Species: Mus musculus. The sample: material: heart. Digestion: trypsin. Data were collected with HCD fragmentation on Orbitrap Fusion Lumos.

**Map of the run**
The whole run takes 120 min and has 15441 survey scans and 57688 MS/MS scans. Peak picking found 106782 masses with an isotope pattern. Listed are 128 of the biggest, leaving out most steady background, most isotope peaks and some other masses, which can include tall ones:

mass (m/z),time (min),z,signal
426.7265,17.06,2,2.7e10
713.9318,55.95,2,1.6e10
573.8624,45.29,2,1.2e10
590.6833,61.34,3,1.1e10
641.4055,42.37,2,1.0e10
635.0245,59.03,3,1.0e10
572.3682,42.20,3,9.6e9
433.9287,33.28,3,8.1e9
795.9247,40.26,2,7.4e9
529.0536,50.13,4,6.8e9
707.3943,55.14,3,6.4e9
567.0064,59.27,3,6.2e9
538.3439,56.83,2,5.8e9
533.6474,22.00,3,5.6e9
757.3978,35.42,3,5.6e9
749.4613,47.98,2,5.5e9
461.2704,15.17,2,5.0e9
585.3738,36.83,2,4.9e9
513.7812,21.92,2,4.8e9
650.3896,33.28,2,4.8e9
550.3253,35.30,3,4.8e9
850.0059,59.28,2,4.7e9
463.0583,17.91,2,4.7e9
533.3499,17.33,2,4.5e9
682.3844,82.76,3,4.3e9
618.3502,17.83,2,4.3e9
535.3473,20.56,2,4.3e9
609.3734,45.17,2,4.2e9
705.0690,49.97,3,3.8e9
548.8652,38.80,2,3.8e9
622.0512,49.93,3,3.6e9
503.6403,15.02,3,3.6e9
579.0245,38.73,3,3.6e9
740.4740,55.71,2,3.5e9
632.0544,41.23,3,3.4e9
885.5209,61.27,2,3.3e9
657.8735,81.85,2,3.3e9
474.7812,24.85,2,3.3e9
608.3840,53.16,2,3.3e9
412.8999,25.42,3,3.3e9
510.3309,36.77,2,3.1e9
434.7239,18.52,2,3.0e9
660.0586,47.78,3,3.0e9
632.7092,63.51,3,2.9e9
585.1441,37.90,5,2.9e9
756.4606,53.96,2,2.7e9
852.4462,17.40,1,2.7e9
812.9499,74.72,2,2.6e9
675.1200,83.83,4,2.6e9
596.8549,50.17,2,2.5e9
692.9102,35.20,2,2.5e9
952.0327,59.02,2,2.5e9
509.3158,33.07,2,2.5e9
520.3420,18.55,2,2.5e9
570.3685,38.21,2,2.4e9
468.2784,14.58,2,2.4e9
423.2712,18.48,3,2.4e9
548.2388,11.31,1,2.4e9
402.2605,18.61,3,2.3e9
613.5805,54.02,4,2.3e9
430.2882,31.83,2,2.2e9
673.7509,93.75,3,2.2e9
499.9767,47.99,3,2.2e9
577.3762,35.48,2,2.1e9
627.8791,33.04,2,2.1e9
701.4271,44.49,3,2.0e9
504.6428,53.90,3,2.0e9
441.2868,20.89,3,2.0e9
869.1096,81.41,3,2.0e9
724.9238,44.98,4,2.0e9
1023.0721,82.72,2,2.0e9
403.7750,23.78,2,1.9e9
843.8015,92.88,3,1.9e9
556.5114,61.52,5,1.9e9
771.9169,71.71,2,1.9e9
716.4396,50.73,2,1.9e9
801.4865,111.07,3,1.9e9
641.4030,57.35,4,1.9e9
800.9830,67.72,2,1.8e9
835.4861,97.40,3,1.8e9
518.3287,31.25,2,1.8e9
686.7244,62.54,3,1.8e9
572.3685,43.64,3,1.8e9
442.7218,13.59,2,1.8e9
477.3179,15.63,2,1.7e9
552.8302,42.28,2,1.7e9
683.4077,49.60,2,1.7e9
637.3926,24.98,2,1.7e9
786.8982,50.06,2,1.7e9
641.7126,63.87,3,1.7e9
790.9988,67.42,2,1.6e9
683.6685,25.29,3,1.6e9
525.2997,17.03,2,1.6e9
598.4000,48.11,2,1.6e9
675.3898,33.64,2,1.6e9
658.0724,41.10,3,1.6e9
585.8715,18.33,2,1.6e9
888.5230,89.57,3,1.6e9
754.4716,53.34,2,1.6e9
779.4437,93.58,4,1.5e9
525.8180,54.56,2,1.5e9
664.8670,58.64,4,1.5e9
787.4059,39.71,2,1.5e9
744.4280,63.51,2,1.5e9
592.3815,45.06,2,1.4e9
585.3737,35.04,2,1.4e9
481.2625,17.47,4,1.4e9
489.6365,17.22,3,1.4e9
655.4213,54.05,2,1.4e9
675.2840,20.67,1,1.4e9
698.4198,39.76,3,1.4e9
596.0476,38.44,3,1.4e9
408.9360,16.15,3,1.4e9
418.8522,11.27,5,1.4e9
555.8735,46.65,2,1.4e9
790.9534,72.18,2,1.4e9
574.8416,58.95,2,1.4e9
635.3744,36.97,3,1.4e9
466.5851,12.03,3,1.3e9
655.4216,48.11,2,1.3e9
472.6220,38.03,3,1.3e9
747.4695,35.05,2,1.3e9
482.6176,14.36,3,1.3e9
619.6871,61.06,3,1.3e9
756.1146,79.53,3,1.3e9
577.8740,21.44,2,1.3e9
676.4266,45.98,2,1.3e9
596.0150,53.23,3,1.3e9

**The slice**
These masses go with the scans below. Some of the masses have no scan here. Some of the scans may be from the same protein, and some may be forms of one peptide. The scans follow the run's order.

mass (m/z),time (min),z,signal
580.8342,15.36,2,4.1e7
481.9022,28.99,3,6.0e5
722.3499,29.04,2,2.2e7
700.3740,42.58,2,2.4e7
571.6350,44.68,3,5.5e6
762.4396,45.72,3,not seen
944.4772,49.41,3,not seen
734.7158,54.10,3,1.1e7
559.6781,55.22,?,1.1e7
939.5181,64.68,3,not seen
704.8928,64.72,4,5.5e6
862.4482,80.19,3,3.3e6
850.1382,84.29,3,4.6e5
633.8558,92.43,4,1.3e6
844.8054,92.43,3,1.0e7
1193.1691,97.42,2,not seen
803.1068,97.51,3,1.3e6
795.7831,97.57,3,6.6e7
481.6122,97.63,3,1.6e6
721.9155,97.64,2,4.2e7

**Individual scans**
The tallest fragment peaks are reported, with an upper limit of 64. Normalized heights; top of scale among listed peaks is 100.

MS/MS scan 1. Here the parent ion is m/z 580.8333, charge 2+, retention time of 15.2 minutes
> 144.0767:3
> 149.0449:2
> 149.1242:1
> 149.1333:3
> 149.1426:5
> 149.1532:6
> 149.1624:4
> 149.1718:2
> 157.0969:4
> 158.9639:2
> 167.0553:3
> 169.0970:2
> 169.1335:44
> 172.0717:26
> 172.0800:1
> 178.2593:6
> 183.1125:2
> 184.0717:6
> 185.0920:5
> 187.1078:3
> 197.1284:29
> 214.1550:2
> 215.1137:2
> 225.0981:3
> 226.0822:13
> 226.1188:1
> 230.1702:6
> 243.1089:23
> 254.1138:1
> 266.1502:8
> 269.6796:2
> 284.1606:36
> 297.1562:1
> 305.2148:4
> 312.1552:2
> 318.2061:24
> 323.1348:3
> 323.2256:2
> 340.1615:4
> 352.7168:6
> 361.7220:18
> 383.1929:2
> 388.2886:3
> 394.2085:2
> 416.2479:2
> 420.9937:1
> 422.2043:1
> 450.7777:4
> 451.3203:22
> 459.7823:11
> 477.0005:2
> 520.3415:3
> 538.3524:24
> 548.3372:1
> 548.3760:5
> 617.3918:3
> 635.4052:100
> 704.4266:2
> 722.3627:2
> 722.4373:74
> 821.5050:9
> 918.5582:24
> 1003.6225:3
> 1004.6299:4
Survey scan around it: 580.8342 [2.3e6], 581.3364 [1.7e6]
Annotation: 451.3203 y1 +K[+304.2071], 538.3524 y2 +S, 635.4052 y3 +P, 722.4373 y4 +S, 361.7220 y4(2+), 821.5050 y5 +V, 918.5582 y6 +P, 459.7823 y6(2+), 172.0717 b2 +NG, 243.1089 b3 +A, 340.1615 b4 +P, 520.3415 y2-18, 617.3918 y3-18, 704.4266 y4-18, 352.7168 y4-18(2+), 450.7777 y6-18(2+), 225.0981 b3-18, 226.0822 b3-17, 323.1348 b4-17, 422.2043 b5-17, 144.0767 a2, 215.1137 a3, 157.0969 internal SP-28, 169.0970 internal AP, 169.1335 internal PV-28, 185.0920 internal SP, 187.1078 internal VS, 197.1284 internal PV, 226.1188 internal GAP, 266.1502 internal PVS-18, 284.1606 internal PVS, 305.2148 intact tag
Suggested sequence: NGAPVSPSK[+304.2071] (99%)
Protein: Myomesin-1 (Myom1, Q62234)

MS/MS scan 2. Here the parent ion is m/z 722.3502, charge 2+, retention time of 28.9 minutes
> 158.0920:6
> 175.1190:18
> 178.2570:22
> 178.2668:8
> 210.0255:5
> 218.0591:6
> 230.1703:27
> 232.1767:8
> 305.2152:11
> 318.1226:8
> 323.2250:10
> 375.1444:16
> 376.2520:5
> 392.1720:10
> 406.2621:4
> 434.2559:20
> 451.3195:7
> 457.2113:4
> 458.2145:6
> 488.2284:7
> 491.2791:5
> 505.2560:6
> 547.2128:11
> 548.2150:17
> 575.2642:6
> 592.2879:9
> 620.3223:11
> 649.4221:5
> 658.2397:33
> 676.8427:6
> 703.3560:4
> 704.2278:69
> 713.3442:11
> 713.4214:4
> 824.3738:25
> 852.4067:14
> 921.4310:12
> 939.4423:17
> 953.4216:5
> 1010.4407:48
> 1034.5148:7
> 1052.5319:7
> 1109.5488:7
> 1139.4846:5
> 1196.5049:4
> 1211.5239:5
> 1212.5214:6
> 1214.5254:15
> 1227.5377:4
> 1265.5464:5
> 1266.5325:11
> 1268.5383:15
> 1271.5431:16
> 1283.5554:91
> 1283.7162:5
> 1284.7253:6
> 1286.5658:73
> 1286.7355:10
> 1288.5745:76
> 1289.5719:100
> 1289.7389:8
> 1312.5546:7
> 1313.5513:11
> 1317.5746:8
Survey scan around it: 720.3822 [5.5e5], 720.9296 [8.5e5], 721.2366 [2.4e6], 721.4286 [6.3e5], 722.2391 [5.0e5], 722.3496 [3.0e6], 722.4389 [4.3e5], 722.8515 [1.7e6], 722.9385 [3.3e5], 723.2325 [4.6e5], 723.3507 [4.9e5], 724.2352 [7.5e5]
Annotation: 175.1190 y1 +R, 392.1720 y3 +GC[+57.0215], 505.2560 y4 +L, 592.2879 y5 +S, 824.3738 y7 +TM, 953.4216 y8 +E, 1010.4407 y9 +G, 434.2559 b1 +[+304.2071]-E, 491.2791 b2 +G, 620.3223 b3 +E, 852.4067 b5 +TM, 939.4423 b6 +S, 1052.5319 b7 +L, 1109.5488 b8 +G, 158.0920 y1-17, 318.1226 y2-17, 375.1444 y3-17, 488.2284 y4-17, 575.2642 y5-17, 703.3560 b4-18, 921.4310 b6-18, 1034.5148 b7-18, 406.2621 a1, 713.3442 precursor-18(2+), 305.2152 intact tag
Suggested sequence: [+304.2071]-EGETMSLGC[+57.0215]R (99%)
Protein: Myomesin-1 (Myom1, Q62234)

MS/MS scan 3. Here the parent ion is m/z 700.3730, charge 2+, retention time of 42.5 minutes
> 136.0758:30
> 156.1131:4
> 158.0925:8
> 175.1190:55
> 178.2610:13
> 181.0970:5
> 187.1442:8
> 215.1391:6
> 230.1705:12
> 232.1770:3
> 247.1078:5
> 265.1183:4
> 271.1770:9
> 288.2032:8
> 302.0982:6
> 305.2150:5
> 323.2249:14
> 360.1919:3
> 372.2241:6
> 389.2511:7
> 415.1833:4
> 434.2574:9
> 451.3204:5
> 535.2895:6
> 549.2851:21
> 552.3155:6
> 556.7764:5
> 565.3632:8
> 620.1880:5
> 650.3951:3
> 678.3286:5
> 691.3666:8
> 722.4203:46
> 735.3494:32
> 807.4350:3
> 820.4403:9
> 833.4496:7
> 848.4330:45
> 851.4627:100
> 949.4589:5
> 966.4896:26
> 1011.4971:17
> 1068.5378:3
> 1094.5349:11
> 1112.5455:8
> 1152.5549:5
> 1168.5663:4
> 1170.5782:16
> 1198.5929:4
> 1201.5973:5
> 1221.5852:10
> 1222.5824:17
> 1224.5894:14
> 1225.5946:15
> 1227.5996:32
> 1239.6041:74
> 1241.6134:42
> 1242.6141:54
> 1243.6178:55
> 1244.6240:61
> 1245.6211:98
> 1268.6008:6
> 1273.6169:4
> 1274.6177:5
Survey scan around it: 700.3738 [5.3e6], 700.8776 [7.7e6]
Annotation: 175.1190 y1 +R, 288.2032 y2 +I, 389.2511 y3 +T, 552.3155 y4 +Y, 722.4203 y6 +GL, 851.4627 y7 +E, 966.4896 y8 +D, 434.2574 b1 +[+304.2071]-E, 549.2851 b2 +D, 678.3286 b3 +E, 735.3494 b4 +G, 848.4330 b5 +L, 1011.4971 b6 +Y, 1112.5455 b7 +T, 158.0925 y1-17, 271.1770 y2-17, 372.2241 y3-17, 535.2895 y4-17, 833.4496 y7-18, 949.4589 y8-17, 1094.5349 b7-18, 820.4403 a5, 691.3666 precursor-18(2+), 187.1442 internal TI-28, 215.1391 internal TI, 247.1078 internal YT-18, 265.1183 internal YT, 302.0982 internal DEG, 415.1833 internal DEGL, 136.0758 imm(Y), 305.2150 intact tag
Suggested sequence: [+304.2071]-EDEGLYTIR (99%)
Protein: Myomesin-1 (Myom1, Q62234)

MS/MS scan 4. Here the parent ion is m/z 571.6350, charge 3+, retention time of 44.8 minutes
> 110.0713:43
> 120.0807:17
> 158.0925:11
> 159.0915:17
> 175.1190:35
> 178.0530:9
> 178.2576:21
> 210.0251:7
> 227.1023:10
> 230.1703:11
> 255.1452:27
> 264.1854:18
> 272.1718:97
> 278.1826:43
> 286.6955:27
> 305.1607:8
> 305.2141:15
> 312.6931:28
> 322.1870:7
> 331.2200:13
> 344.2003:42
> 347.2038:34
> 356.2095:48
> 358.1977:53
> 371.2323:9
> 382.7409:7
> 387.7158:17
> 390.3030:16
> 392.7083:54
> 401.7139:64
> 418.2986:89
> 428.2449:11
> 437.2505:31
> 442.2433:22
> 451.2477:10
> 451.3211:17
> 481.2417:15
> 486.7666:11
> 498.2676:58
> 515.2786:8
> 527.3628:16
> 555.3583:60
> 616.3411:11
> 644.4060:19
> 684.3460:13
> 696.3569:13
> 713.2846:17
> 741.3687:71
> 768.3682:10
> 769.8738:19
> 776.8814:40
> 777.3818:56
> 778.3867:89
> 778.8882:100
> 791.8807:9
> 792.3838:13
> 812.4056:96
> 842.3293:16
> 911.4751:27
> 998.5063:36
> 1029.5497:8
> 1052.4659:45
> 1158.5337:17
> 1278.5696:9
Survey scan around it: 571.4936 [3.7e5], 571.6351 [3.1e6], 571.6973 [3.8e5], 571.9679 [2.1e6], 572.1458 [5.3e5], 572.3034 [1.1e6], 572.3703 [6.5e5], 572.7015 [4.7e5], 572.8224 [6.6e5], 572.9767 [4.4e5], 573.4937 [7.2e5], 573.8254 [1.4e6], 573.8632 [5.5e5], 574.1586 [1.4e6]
Annotation: 175.1190 y1 +R, 272.1718 y2 +P, 498.2676 y4 +PE, 684.3460 y5 +W, 741.3687 y6 +G, 812.4056 y7 +A, 911.4751 y8 +V, 998.5063 y9 +S, 1158.5337 y10 +C[+57.0215], 418.2986 b1 +[+304.2071]-L, 555.3583 b2 +H, 278.1826 b2(2+), 358.1977 b3(2+) +C[+57.0215], 401.7139 b4(2+) +S, 451.2477 b5(2+) +V, 486.7666 b6(2+) +A, 1029.5497 b7 +G, 515.2786 b7(2+), 158.0925 y1-17, 255.1452 y2-17, 481.2417 y4-17, 1278.5696 y11-17, 392.7083 b4-18(2+), 442.2433 b5-18(2+), 390.3030 a1, 527.3628 a2, 227.1023 internal PE, 110.0713 imm(H), 159.0915 imm(W), 305.2141 intact tag
Suggested sequence: [+304.2071]-LHC[+57.0215]SVAGWPEPR (99%)
Protein: Myomesin-1 (Myom1, Q62234)

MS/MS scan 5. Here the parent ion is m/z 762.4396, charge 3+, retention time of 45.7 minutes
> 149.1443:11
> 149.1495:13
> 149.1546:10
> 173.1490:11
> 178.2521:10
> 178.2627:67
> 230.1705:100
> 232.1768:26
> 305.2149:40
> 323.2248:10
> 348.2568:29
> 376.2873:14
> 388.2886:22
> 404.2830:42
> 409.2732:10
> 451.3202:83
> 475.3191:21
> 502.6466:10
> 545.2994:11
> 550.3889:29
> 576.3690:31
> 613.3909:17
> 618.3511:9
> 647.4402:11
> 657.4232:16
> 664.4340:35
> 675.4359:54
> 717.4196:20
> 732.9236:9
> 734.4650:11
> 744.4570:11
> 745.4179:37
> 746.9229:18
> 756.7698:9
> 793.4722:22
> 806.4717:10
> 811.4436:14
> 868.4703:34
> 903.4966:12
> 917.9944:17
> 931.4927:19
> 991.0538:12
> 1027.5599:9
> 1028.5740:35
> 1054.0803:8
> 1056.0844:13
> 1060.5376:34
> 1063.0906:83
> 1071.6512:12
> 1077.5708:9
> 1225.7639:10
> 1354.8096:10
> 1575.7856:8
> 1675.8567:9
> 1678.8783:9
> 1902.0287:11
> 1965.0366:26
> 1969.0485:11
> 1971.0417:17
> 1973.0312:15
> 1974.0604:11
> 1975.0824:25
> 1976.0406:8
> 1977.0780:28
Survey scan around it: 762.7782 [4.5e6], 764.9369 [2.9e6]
Annotation: 451.3202 y1 +K[+304.2071], 550.3889 y2 +V, 664.4340 y3 +N, 793.4722 y4 +E, 1225.7639 y5 +K[+304.2071], 613.3909 y5(2+), 1354.8096 y6 +E, 545.2994 b2 +[+304.2071]-SH[+15.9949], 745.4179 b4 +TV, 931.4927 b5 +W, 1060.5376 b6 +E, 746.9229 b7(2+) +K[+304.2071], 811.4436 b8(2+) +E, 868.4703 b9(2+) +N, 917.9944 b10(2+) +V, 618.3511 a3, 717.4196 a4, 903.4966 a5, 756.7698 precursor-17(3+), 305.2149 intact tag
Suggested sequence: [+304.2071]-SH[+15.9949]TVWEK[+304.2071]ENVK[+304.2071] (75%)
Protein: Myomesin-1 (Myom1, Q62234), if the peptide is right

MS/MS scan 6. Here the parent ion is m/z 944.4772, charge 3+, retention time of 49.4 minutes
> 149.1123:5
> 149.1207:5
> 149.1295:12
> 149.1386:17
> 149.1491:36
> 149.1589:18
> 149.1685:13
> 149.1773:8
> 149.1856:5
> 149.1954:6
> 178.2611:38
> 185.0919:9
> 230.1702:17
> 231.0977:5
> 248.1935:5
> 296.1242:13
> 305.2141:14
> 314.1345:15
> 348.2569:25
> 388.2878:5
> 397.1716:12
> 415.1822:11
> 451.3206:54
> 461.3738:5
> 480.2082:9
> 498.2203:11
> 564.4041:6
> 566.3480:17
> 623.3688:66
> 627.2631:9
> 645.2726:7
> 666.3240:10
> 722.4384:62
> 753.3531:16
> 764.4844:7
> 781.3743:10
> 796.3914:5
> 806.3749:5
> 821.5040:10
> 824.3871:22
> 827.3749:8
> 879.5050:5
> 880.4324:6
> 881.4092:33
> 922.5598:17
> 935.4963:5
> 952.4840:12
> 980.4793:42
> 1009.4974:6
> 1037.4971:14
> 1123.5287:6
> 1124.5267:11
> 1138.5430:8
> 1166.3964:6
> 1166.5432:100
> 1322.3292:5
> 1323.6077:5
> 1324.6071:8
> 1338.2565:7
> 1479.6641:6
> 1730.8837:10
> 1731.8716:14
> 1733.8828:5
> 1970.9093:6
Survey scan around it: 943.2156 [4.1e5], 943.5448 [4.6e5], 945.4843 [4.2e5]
Annotation: 451.3206 y1 +K[+304.2071], 566.3480 y2 +D, 623.3688 y3 +G, 722.4384 y4 +V, 821.5040 y5 +V, 922.5598 y6 +T, 666.3240 b3 +[+304.2071]-C[+57.0215]SN, 753.3531 b4 +S, 824.3871 b5 +A, 881.4092 b6 +G, 980.4793 b7 +V, 1037.4971 b8 +G, 1166.5432 b9 +E, 1479.6641 b12 +PSE, 806.3749 b5-18, 796.3914 a5, 952.4840 a7, 1138.5430 a9, 185.0919 internal PS, 231.0977 internal ET, 296.1242 internal EPS-18, 314.1345 internal EPS, 415.1822 internal PSET, 645.2726 internal PSETTE, 305.2141 intact tag
Suggested sequence: [+304.2071]-C[+57.0215]SNSAGVGEPSETTEVTVVGDK[+304.2071] (99%)
Protein: Myomesin-1 (Myom1, Q62234)

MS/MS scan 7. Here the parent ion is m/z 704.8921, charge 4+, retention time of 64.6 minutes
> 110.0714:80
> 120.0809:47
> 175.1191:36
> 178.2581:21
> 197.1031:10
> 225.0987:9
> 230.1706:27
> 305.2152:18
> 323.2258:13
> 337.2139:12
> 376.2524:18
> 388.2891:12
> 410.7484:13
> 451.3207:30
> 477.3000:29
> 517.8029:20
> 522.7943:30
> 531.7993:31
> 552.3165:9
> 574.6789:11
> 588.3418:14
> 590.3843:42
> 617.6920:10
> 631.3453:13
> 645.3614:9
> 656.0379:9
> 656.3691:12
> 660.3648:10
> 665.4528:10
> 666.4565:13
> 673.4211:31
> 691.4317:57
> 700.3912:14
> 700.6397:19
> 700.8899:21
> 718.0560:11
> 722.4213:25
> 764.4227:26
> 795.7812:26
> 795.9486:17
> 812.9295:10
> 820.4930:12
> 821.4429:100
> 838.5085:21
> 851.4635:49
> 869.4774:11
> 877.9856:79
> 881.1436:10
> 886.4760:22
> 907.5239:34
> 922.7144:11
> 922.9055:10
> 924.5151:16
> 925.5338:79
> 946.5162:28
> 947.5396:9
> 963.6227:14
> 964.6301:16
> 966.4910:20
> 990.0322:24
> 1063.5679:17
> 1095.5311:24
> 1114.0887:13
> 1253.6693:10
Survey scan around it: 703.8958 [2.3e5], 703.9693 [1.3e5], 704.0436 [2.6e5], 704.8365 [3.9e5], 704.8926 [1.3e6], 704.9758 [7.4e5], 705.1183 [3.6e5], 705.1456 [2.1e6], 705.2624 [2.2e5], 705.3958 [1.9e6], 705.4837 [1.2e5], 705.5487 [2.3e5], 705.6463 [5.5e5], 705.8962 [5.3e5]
Relative to scan 3, this peptide measures about 1416.81 Da heavier. Shared peaks include scan 3's y1, y4, y6, y7 and y8.
Annotation: 175.1191 y1 +R, 552.3165 y4 +YTI, 722.4213 y6 +GL, 851.4635 y7 +E, 966.4910 y8 +D, 1095.5311 y9 +E, 764.4227 y10(2+) +K[+304.2071], 821.4429 y11(2+) +N, 877.9856 y12(2+) +L, 946.5162 y13(2+) +H, 631.3453 y13(3+), 990.0322 y14(2+) +S, 1063.5679 y15(2+) +F, 1114.0887 y16(2+) +T, 376.2524 b1 +[+304.2071]-A, 477.3000 b2 +T, 590.3843 b3 +L, 691.4317 b4 +T, 838.5085 b5 +F, 925.5338 b6 +S, 531.7993 b7(2+) +H, 588.3418 b8(2+) +L, 645.3614 b9(2+) +N, 574.6789 b10(3+) +K[+304.2071], 617.6920 b11(3+) +E, 656.0379 b12(3+) +D, 718.0560 b14(3+) +EG, 812.9295 y11-17(2+), 869.4774 y12-17(2+), 673.4211 b4-18, 820.4930 b5-18, 907.5239 b6-18, 522.7943 b7-18(2+), 700.3912 precursor-18(4+), 700.6397 precursor-17(4+), 197.1031 internal SH-28, 225.0987 internal SH, 110.0714 imm(H), 120.0809 imm(F), 305.2152 intact tag, 656.3691 b12(3+) iso1, 700.8899 precursor-17(4+) iso1
Suggested sequence: [+304.2071]-ATLTFSHLNK[+304.2071]EDEGLYTIR (99%)
Protein: Myomesin-1 (Myom1, Q62234)

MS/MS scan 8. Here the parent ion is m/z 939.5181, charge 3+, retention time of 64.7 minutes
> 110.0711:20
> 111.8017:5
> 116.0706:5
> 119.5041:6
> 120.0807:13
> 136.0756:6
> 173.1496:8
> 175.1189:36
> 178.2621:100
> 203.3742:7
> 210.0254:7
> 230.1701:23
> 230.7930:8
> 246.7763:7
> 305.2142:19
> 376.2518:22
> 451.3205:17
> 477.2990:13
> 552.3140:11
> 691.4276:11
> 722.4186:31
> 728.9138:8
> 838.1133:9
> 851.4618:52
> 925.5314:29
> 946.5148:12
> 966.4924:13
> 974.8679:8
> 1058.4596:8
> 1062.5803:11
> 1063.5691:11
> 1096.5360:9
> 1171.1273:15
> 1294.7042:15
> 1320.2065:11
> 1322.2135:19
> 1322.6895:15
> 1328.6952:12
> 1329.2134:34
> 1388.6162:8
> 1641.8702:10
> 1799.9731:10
Same neutral mass as scan 7, in a different charge state and at about the same time. Shared peaks include that scan's b6, y1, y4, y6, y7, y8, y13(2+) and y15(2+).
Annotation: 175.1189 y1 +R, 552.3140 y4 +YTI, 722.4186 y6 +GL, 851.4618 y7 +E, 966.4924 y8 +D, 1641.8702 y11 +NK[+304.2071]E, 946.5148 y13(2+) +HL, 1063.5691 y15(2+) +FS, 376.2518 b1 +[+304.2071]-A, 477.2990 b2 +T, 691.4276 b4 +LT, 925.5314 b6 +FS, 1062.5803 b7 +H, 110.0711 imm(H), 120.0807 imm(F), 136.0756 imm(Y), 305.2142 intact tag
Suggested sequence: [+304.2071]-ATLTFSHLNK[+304.2071]EDEGLYTIR (99%)
Protein: Myomesin-1 (Myom1, Q62234)

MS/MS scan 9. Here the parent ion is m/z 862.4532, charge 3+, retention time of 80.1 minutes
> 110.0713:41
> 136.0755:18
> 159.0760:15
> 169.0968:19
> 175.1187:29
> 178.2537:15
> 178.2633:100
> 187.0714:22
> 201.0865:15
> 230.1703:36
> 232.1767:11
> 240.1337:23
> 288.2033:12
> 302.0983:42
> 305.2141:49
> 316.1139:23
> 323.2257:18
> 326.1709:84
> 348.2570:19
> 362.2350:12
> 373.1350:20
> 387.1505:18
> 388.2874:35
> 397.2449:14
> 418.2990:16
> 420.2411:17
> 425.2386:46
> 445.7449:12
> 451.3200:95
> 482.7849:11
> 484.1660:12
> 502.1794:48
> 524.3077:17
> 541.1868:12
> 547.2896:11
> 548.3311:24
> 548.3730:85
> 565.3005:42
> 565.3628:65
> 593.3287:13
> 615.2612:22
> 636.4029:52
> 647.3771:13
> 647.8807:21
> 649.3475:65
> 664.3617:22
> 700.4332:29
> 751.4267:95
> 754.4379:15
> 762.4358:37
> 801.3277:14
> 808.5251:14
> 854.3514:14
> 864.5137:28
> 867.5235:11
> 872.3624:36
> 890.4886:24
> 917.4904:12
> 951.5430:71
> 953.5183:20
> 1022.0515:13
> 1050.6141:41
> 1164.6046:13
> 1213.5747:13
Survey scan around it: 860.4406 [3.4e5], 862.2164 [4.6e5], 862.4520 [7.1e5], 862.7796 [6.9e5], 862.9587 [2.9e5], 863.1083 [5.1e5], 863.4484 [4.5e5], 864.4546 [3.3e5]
Annotation: 451.3200 y1 +K[+304.2071], 565.3628 y2 +N, 636.4029 y3 +A, 751.4267 y4 +D, 864.5137 y5 +L, 951.5430 y6 +S, 1050.6141 y7 +V, 187.0714 b2 +DA, 302.0983 b3 +D, 373.1350 b4 +A, 502.1794 b5 +E, 615.2612 b6 +I, 801.3277 b8 +EG, 872.3624 b9 +A, 548.3311 y2-17, 484.1660 b5-18, 854.3514 b9-18, 159.0760 a2, 240.1337 internal APA, 316.1139 internal DAE, 326.1709 internal PLD, 387.1505 internal ADAE, 425.2386 internal PLDV, 524.3077 internal PLDVV, 565.3005 internal PAAPLD, 305.2141 intact tag
Suggested sequence: DADAEIEGAPAAPLDVVSLDANK[+304.2071] (90%)
Protein: Myomesin-1 (Myom1, Q62234)

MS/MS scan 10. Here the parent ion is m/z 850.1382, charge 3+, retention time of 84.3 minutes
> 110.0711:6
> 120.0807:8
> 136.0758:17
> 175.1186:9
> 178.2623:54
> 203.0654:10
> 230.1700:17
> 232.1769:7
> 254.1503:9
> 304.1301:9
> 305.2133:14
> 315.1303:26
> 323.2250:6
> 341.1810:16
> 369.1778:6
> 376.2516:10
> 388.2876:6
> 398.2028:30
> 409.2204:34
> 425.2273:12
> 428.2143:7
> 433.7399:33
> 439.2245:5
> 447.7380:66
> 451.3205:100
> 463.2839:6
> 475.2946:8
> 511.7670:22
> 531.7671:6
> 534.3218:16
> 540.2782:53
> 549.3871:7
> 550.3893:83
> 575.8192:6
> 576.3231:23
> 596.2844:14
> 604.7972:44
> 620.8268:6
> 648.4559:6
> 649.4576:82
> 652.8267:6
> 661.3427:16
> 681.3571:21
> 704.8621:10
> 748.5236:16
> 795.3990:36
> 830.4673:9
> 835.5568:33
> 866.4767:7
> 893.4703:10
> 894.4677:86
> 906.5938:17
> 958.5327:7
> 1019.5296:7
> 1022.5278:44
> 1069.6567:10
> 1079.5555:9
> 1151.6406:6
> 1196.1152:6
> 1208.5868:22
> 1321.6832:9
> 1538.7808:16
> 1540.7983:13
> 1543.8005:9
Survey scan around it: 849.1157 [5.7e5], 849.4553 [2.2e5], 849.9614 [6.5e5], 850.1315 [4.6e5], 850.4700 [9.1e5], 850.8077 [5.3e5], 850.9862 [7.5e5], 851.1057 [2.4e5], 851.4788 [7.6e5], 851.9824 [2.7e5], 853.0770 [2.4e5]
Annotation: 451.3205 y1 +K[+304.2071], 550.3893 y2 +V, 649.4576 y3 +V, 748.5236 y4 +V, 835.5568 y5 +S, 906.5938 y6 +A, 1069.6567 y7 +Y, 376.2516 b1 +[+304.2071]-A, 463.2839 b2 +S, 534.3218 b3 +A, 681.3571 b4 +M[+15.9949], 795.3990 b5 +N, 894.4677 b6 +V, 1022.5278 b7 +Q, 1079.5555 b8 +G, 1208.5868 b9 +E, 1321.6832 b10 +L, 830.4673 b6-64, 958.5327 b7-64, 866.4767 a6, 315.1303 internal QGE, 428.2143 internal QGEL, 136.0758 imm(Y), 305.2133 intact tag
Suggested sequence: [+304.2071]-ASAM[+15.9949]NVQGELSAYASVVVK[+304.2071] (99%)
Protein: Myomesin-1 (Myom1, Q62234)

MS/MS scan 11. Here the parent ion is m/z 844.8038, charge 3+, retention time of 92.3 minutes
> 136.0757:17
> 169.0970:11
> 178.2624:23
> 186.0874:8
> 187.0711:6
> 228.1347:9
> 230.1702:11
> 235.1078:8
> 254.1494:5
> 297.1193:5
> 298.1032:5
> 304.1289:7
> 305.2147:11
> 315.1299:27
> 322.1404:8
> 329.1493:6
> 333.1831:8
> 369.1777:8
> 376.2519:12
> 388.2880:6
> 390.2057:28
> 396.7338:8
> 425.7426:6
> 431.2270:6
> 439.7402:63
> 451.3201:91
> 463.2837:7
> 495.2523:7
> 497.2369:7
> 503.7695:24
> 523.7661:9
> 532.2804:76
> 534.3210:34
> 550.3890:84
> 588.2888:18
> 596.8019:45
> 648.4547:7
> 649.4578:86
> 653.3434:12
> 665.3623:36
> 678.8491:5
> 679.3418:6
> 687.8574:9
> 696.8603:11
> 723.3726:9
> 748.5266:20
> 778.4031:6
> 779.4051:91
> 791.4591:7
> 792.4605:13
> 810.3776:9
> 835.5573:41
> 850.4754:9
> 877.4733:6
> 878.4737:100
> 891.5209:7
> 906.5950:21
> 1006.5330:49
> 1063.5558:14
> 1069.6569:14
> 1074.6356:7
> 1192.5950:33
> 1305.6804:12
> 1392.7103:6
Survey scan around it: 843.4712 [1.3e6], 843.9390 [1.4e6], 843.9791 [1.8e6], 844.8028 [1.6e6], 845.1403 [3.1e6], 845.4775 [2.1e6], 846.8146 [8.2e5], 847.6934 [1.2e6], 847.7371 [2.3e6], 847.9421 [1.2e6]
Compared with scan 10, the neutral mass is about 16.00 Da lighter. The peaks in common include that scan's b3, y1, y2, y3, y4, y5, y6 and y7. Moved by the same mass: scan 10's b4 to 665.3623, b5 to 779.4051, b6 to 878.4737, b7 to 1006.5330, b8 to 1063.5558.
Annotation: 451.3201 y1 +K[+304.2071], 550.3890 y2 +V, 649.4578 y3 +V, 748.5266 y4 +V, 835.5573 y5 +S, 906.5950 y6 +A, 1069.6569 y7 +Y, 376.2519 b1 +[+304.2071]-A, 463.2837 b2 +S, 534.3210 b3 +A, 665.3623 b4 +M, 779.4051 b5 +N, 878.4737 b6 +V, 1006.5330 b7 +Q, 1063.5558 b8 +G, 1192.5950 b9 +E, 1305.6804 b10 +L, 1392.7103 b11 +S, 850.4754 a6, 186.0874 internal QG, 187.0711 internal GE, 228.1347 internal VQ, 235.1078 internal AY, 297.1193 internal QGE-18, 304.1289 internal SAY-18, 315.1299 internal QGE, 322.1404 internal SAY, 136.0757 imm(Y), 305.2147 intact tag
Suggested sequence: [+304.2071]-ASAMNVQGELSAYASVVVK[+304.2071] (99%)
Protein: Myomesin-1 (Myom1, Q62234)

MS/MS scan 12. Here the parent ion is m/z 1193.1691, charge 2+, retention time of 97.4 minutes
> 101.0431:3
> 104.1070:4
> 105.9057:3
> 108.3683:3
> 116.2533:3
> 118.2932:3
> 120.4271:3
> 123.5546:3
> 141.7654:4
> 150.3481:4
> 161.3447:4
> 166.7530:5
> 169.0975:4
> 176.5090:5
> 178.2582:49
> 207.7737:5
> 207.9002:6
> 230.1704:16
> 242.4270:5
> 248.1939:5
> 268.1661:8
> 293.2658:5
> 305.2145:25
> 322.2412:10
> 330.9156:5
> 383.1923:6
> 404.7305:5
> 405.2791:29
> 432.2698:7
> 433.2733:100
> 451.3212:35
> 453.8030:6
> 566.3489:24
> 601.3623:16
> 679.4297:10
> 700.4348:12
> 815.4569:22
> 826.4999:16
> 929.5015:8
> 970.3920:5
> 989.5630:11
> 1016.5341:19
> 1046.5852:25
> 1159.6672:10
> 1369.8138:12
Annotation: 451.3212 y1 +K[+304.2071], 566.3489 y2 +D, 679.4297 y3 +I, 826.4999 y4 +F, 989.5630 y5 +Y, 1046.5852 y6 +G, 1159.6672 y7 +L, 1369.8138 y9 +PI, 433.2733 b1 +[+304.2071]-Q, 601.3623 b3 +PA, 700.4348 b4 +V, 815.4569 b5 +D, 929.5015 b7 +GG, 1016.5341 b8 +S, 405.2791 a1, 169.0975 internal PA, 268.1661 internal PAV, 383.1923 internal PAVD, 305.2145 intact tag
Suggested sequence: [+304.2071]-QPAVDGGSPILGYFIDK[+304.2071] (99%)
Protein: Myomesin-1 (Myom1, Q62234)

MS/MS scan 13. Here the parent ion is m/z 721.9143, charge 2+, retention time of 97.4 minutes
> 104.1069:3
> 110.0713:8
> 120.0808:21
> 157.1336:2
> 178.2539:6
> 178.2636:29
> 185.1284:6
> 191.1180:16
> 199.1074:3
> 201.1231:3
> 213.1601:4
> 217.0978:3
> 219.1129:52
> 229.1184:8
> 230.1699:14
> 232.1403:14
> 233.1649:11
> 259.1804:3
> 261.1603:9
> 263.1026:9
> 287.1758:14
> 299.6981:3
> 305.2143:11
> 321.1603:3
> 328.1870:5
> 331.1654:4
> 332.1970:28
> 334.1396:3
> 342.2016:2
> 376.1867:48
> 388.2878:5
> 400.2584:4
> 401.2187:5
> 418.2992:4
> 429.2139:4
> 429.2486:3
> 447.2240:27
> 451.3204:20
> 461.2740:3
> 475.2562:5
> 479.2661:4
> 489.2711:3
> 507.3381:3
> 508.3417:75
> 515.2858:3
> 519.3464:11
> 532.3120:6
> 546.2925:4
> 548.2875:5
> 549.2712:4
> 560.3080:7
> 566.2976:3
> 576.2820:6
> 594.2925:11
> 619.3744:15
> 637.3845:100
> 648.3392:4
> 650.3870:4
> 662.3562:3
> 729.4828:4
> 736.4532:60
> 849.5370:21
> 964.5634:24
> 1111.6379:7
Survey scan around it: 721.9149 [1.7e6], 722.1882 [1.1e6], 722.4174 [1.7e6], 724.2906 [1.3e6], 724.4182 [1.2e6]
Annotation: 451.3204 y1 +K[+304.2071], 508.3417 y2 +G, 637.3845 y3 +E, 736.4532 y4 +V, 849.5370 y5 +L, 964.5634 y6 +D, 1111.6379 y7 +F, 219.1129 b2 +FA, 332.1970 b3 +L, 479.2661 b4 +F, 594.2925 b5 +D, 619.3744 y3-18, 576.2820 b5-18, 191.1180 a2, 566.2976 a5, 157.1336 internal AL-28, 185.1284 internal AL, 201.1231 internal DL-28, 213.1601 internal LV, 229.1184 internal DL, 233.1649 internal LF-28, 261.1603 internal LF, 263.1026 internal FD, 328.1870 internal DLV, 342.2016 internal LVE, 376.1867 internal LFD, 447.2240 internal ALFD, 475.2562 internal FDLV, 489.2711 internal LFDL, 120.0808 imm(F), 305.2143 intact tag
Suggested sequence: FALFDLVEGK[+304.2071] (99%)
Protein: Myomesin-1 (Myom1, Q62234)

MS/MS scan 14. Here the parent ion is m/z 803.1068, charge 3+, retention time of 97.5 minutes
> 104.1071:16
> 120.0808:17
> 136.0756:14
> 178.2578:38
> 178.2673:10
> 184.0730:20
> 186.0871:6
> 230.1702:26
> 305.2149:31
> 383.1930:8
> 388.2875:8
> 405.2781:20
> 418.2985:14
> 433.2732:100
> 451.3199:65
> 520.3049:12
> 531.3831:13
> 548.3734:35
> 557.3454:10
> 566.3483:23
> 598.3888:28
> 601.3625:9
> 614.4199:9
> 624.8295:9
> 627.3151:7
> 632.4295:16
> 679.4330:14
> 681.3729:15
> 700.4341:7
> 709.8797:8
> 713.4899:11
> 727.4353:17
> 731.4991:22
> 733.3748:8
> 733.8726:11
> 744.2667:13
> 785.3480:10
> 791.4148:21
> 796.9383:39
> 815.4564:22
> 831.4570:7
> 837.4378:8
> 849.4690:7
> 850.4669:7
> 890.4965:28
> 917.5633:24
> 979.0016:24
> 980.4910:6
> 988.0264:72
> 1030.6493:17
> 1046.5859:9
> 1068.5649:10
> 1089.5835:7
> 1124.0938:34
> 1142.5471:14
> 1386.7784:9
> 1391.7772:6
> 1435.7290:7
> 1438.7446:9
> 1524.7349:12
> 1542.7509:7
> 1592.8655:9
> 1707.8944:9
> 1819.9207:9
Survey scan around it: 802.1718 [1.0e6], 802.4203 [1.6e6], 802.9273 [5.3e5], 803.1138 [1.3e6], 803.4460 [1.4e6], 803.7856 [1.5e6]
Annotation: none
Suggested sequence: none found

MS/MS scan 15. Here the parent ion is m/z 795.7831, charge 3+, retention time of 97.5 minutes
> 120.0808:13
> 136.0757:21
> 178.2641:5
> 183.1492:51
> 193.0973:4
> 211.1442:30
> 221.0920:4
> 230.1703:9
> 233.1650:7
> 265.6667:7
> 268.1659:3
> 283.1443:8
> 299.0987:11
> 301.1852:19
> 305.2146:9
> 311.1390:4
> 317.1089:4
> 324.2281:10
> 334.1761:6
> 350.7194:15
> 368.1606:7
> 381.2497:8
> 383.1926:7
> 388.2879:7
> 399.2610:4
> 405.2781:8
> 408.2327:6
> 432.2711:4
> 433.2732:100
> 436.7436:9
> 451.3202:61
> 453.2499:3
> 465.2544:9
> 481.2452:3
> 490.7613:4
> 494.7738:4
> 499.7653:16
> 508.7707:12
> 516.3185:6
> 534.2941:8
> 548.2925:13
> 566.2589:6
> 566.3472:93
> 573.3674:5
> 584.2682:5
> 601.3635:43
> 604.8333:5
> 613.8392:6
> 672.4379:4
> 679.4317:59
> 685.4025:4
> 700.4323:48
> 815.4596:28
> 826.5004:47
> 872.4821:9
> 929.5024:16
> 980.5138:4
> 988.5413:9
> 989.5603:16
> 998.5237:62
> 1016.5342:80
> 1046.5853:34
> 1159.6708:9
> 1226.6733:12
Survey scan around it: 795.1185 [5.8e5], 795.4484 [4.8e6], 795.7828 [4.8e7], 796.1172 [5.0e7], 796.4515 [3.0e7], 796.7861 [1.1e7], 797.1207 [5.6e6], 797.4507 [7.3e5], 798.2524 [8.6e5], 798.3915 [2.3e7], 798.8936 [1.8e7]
The same neutral mass as scan 12, in a different charge state and at about the same time. The peaks in common include scan 12's b8, y1, y2, y3, y4, y5, y6 and y7.
Annotation: 451.3202 y1 +K[+304.2071], 566.3472 y2 +D, 679.4317 y3 +I, 826.5004 y4 +F, 989.5603 y5 +Y, 1046.5853 y6 +G, 1159.6708 y7 +L, 685.4025 y9(2+) +PI, 433.2732 b1 +[+304.2071]-Q, 601.3635 b3 +PA, 700.4323 b4 +V, 815.4596 b5 +D, 872.4821 b6 +G, 929.5024 b7 +G, 1016.5342 b8 +S, 1226.6733 b10 +PI, 998.5237 b8-18, 405.2781 a1, 573.3674 a3, 672.4379 a4, 988.5413 a8, 183.1492 internal PI-28, 193.0973 internal GY-28, 211.1442 internal PI, 221.0920 internal GY, 268.1659 internal PAV, 283.1443 internal YF-28, 311.1390 internal YF, 317.1089 internal DGGS, 324.2281 internal PIL, 334.1761 internal LGY, 368.1606 internal GYF, 381.2497 internal PILG, 383.1926 internal PAVD, 481.2452 internal LGYF, 120.0808 imm(F), 136.0757 imm(Y), 305.2146 intact tag
Suggested sequence: [+304.2071]-QPAVDGGSPILGYFIDK[+304.2071] (99%)
Protein: Myomesin-1 (Myom1, Q62234)

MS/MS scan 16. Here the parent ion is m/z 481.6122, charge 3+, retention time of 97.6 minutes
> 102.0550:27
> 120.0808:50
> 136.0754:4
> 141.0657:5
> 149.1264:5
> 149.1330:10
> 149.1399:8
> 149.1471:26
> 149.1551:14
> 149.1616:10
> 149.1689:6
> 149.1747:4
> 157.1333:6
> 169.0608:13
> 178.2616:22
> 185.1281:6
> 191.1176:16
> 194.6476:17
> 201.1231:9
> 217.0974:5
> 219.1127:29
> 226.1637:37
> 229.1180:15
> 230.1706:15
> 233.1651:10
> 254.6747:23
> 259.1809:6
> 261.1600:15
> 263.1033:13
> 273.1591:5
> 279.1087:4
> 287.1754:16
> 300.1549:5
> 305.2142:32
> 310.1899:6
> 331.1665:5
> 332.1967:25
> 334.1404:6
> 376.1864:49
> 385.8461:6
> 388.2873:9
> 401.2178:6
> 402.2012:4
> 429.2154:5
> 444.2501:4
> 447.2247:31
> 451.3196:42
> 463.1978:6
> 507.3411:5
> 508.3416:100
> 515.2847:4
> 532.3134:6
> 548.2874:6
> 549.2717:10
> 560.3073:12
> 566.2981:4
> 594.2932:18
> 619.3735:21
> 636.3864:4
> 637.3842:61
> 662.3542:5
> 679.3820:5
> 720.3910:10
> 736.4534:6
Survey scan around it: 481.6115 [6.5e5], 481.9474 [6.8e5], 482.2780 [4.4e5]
The same neutral mass as scan 13, in a different charge state and at about the same time. Shared peaks include scan 13's b2, b3, b5, y1, y2, y3 and y4.
Annotation: 451.3196 y1 +K[+304.2071], 226.1637 y1(2+), 508.3416 y2 +G, 254.6747 y2(2+), 637.3842 y3 +E, 736.4534 y4 +V, 219.1127 b2 +FA, 332.1967 b3 +L, 594.2932 b5 +FD, 619.3735 y3-18, 310.1899 y3-18(2+), 191.1176 a2, 566.2981 a5, 157.1333 internal AL-28, 185.1281 internal AL, 201.1231 internal DL-28, 229.1180 internal DL, 233.1651 internal LF-28, 261.1600 internal LF, 263.1033 internal FD, 376.1864 internal LFD, 447.2247 internal ALFD, 102.0550 imm(E), 120.0808 imm(F), 305.2142 intact tag
Suggested sequence: FALFDLVEGK[+304.2071] (99%)
Protein: Myomesin-1 (Myom1, Q62234)

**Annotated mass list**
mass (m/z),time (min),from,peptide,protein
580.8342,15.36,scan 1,NGAPVSPSK[+304.2071],Myom1
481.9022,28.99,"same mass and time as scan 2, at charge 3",[+304.2071]-EGETMSLGC[+57.0215]R,Myom1
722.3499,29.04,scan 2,[+304.2071]-EGETMSLGC[+57.0215]R,Myom1
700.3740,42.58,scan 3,[+304.2071]-EDEGLYTIR,Myom1
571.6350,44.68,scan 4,[+304.2071]-LHC[+57.0215]SVAGWPEPR,Myom1
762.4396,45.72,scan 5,[+304.2071]-SH[+15.9949]TVWEK[+304.2071]ENVK[+304.2071] (uncertain),"Myom1, if the peptide is right"
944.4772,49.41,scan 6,[+304.2071]-C[+57.0215]SNSAGVGEPSETTEVTVVGDK[+304.2071],Myom1
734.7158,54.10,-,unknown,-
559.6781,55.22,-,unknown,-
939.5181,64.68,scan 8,[+304.2071]-ATLTFSHLNK[+304.2071]EDEGLYTIR,Myom1
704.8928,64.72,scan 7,[+304.2071]-ATLTFSHLNK[+304.2071]EDEGLYTIR,Myom1
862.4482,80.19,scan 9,DADAEIEGAPAAPLDVVSLDANK[+304.2071],Myom1
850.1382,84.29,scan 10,[+304.2071]-ASAM[+15.9949]NVQGELSAYASVVVK[+304.2071],Myom1
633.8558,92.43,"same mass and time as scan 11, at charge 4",[+304.2071]-ASAMNVQGELSAYASVVVK[+304.2071],Myom1
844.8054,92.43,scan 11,[+304.2071]-ASAMNVQGELSAYASVVVK[+304.2071],Myom1
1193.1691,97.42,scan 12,[+304.2071]-QPAVDGGSPILGYFIDK[+304.2071],Myom1
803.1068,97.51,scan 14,unknown,-
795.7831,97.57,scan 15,[+304.2071]-QPAVDGGSPILGYFIDK[+304.2071],Myom1
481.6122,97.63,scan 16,FALFDLVEGK[+304.2071],Myom1
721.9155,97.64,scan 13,FALFDLVEGK[+304.2071],Myom1

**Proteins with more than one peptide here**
- Scans 1, 2, 3, 4, 6, 7, 8, 9, 10, 11, 12, 13, 15 and 16: 10 peptides of Myomesin-1 (Myom1, Q62234). These scans cover residues 277-288, 333-351, 398-407, 426-434, 445-463, 481-503, 512-528, 677-686 and 694-715 of its 1667 residues. Scan 5 may belong here too.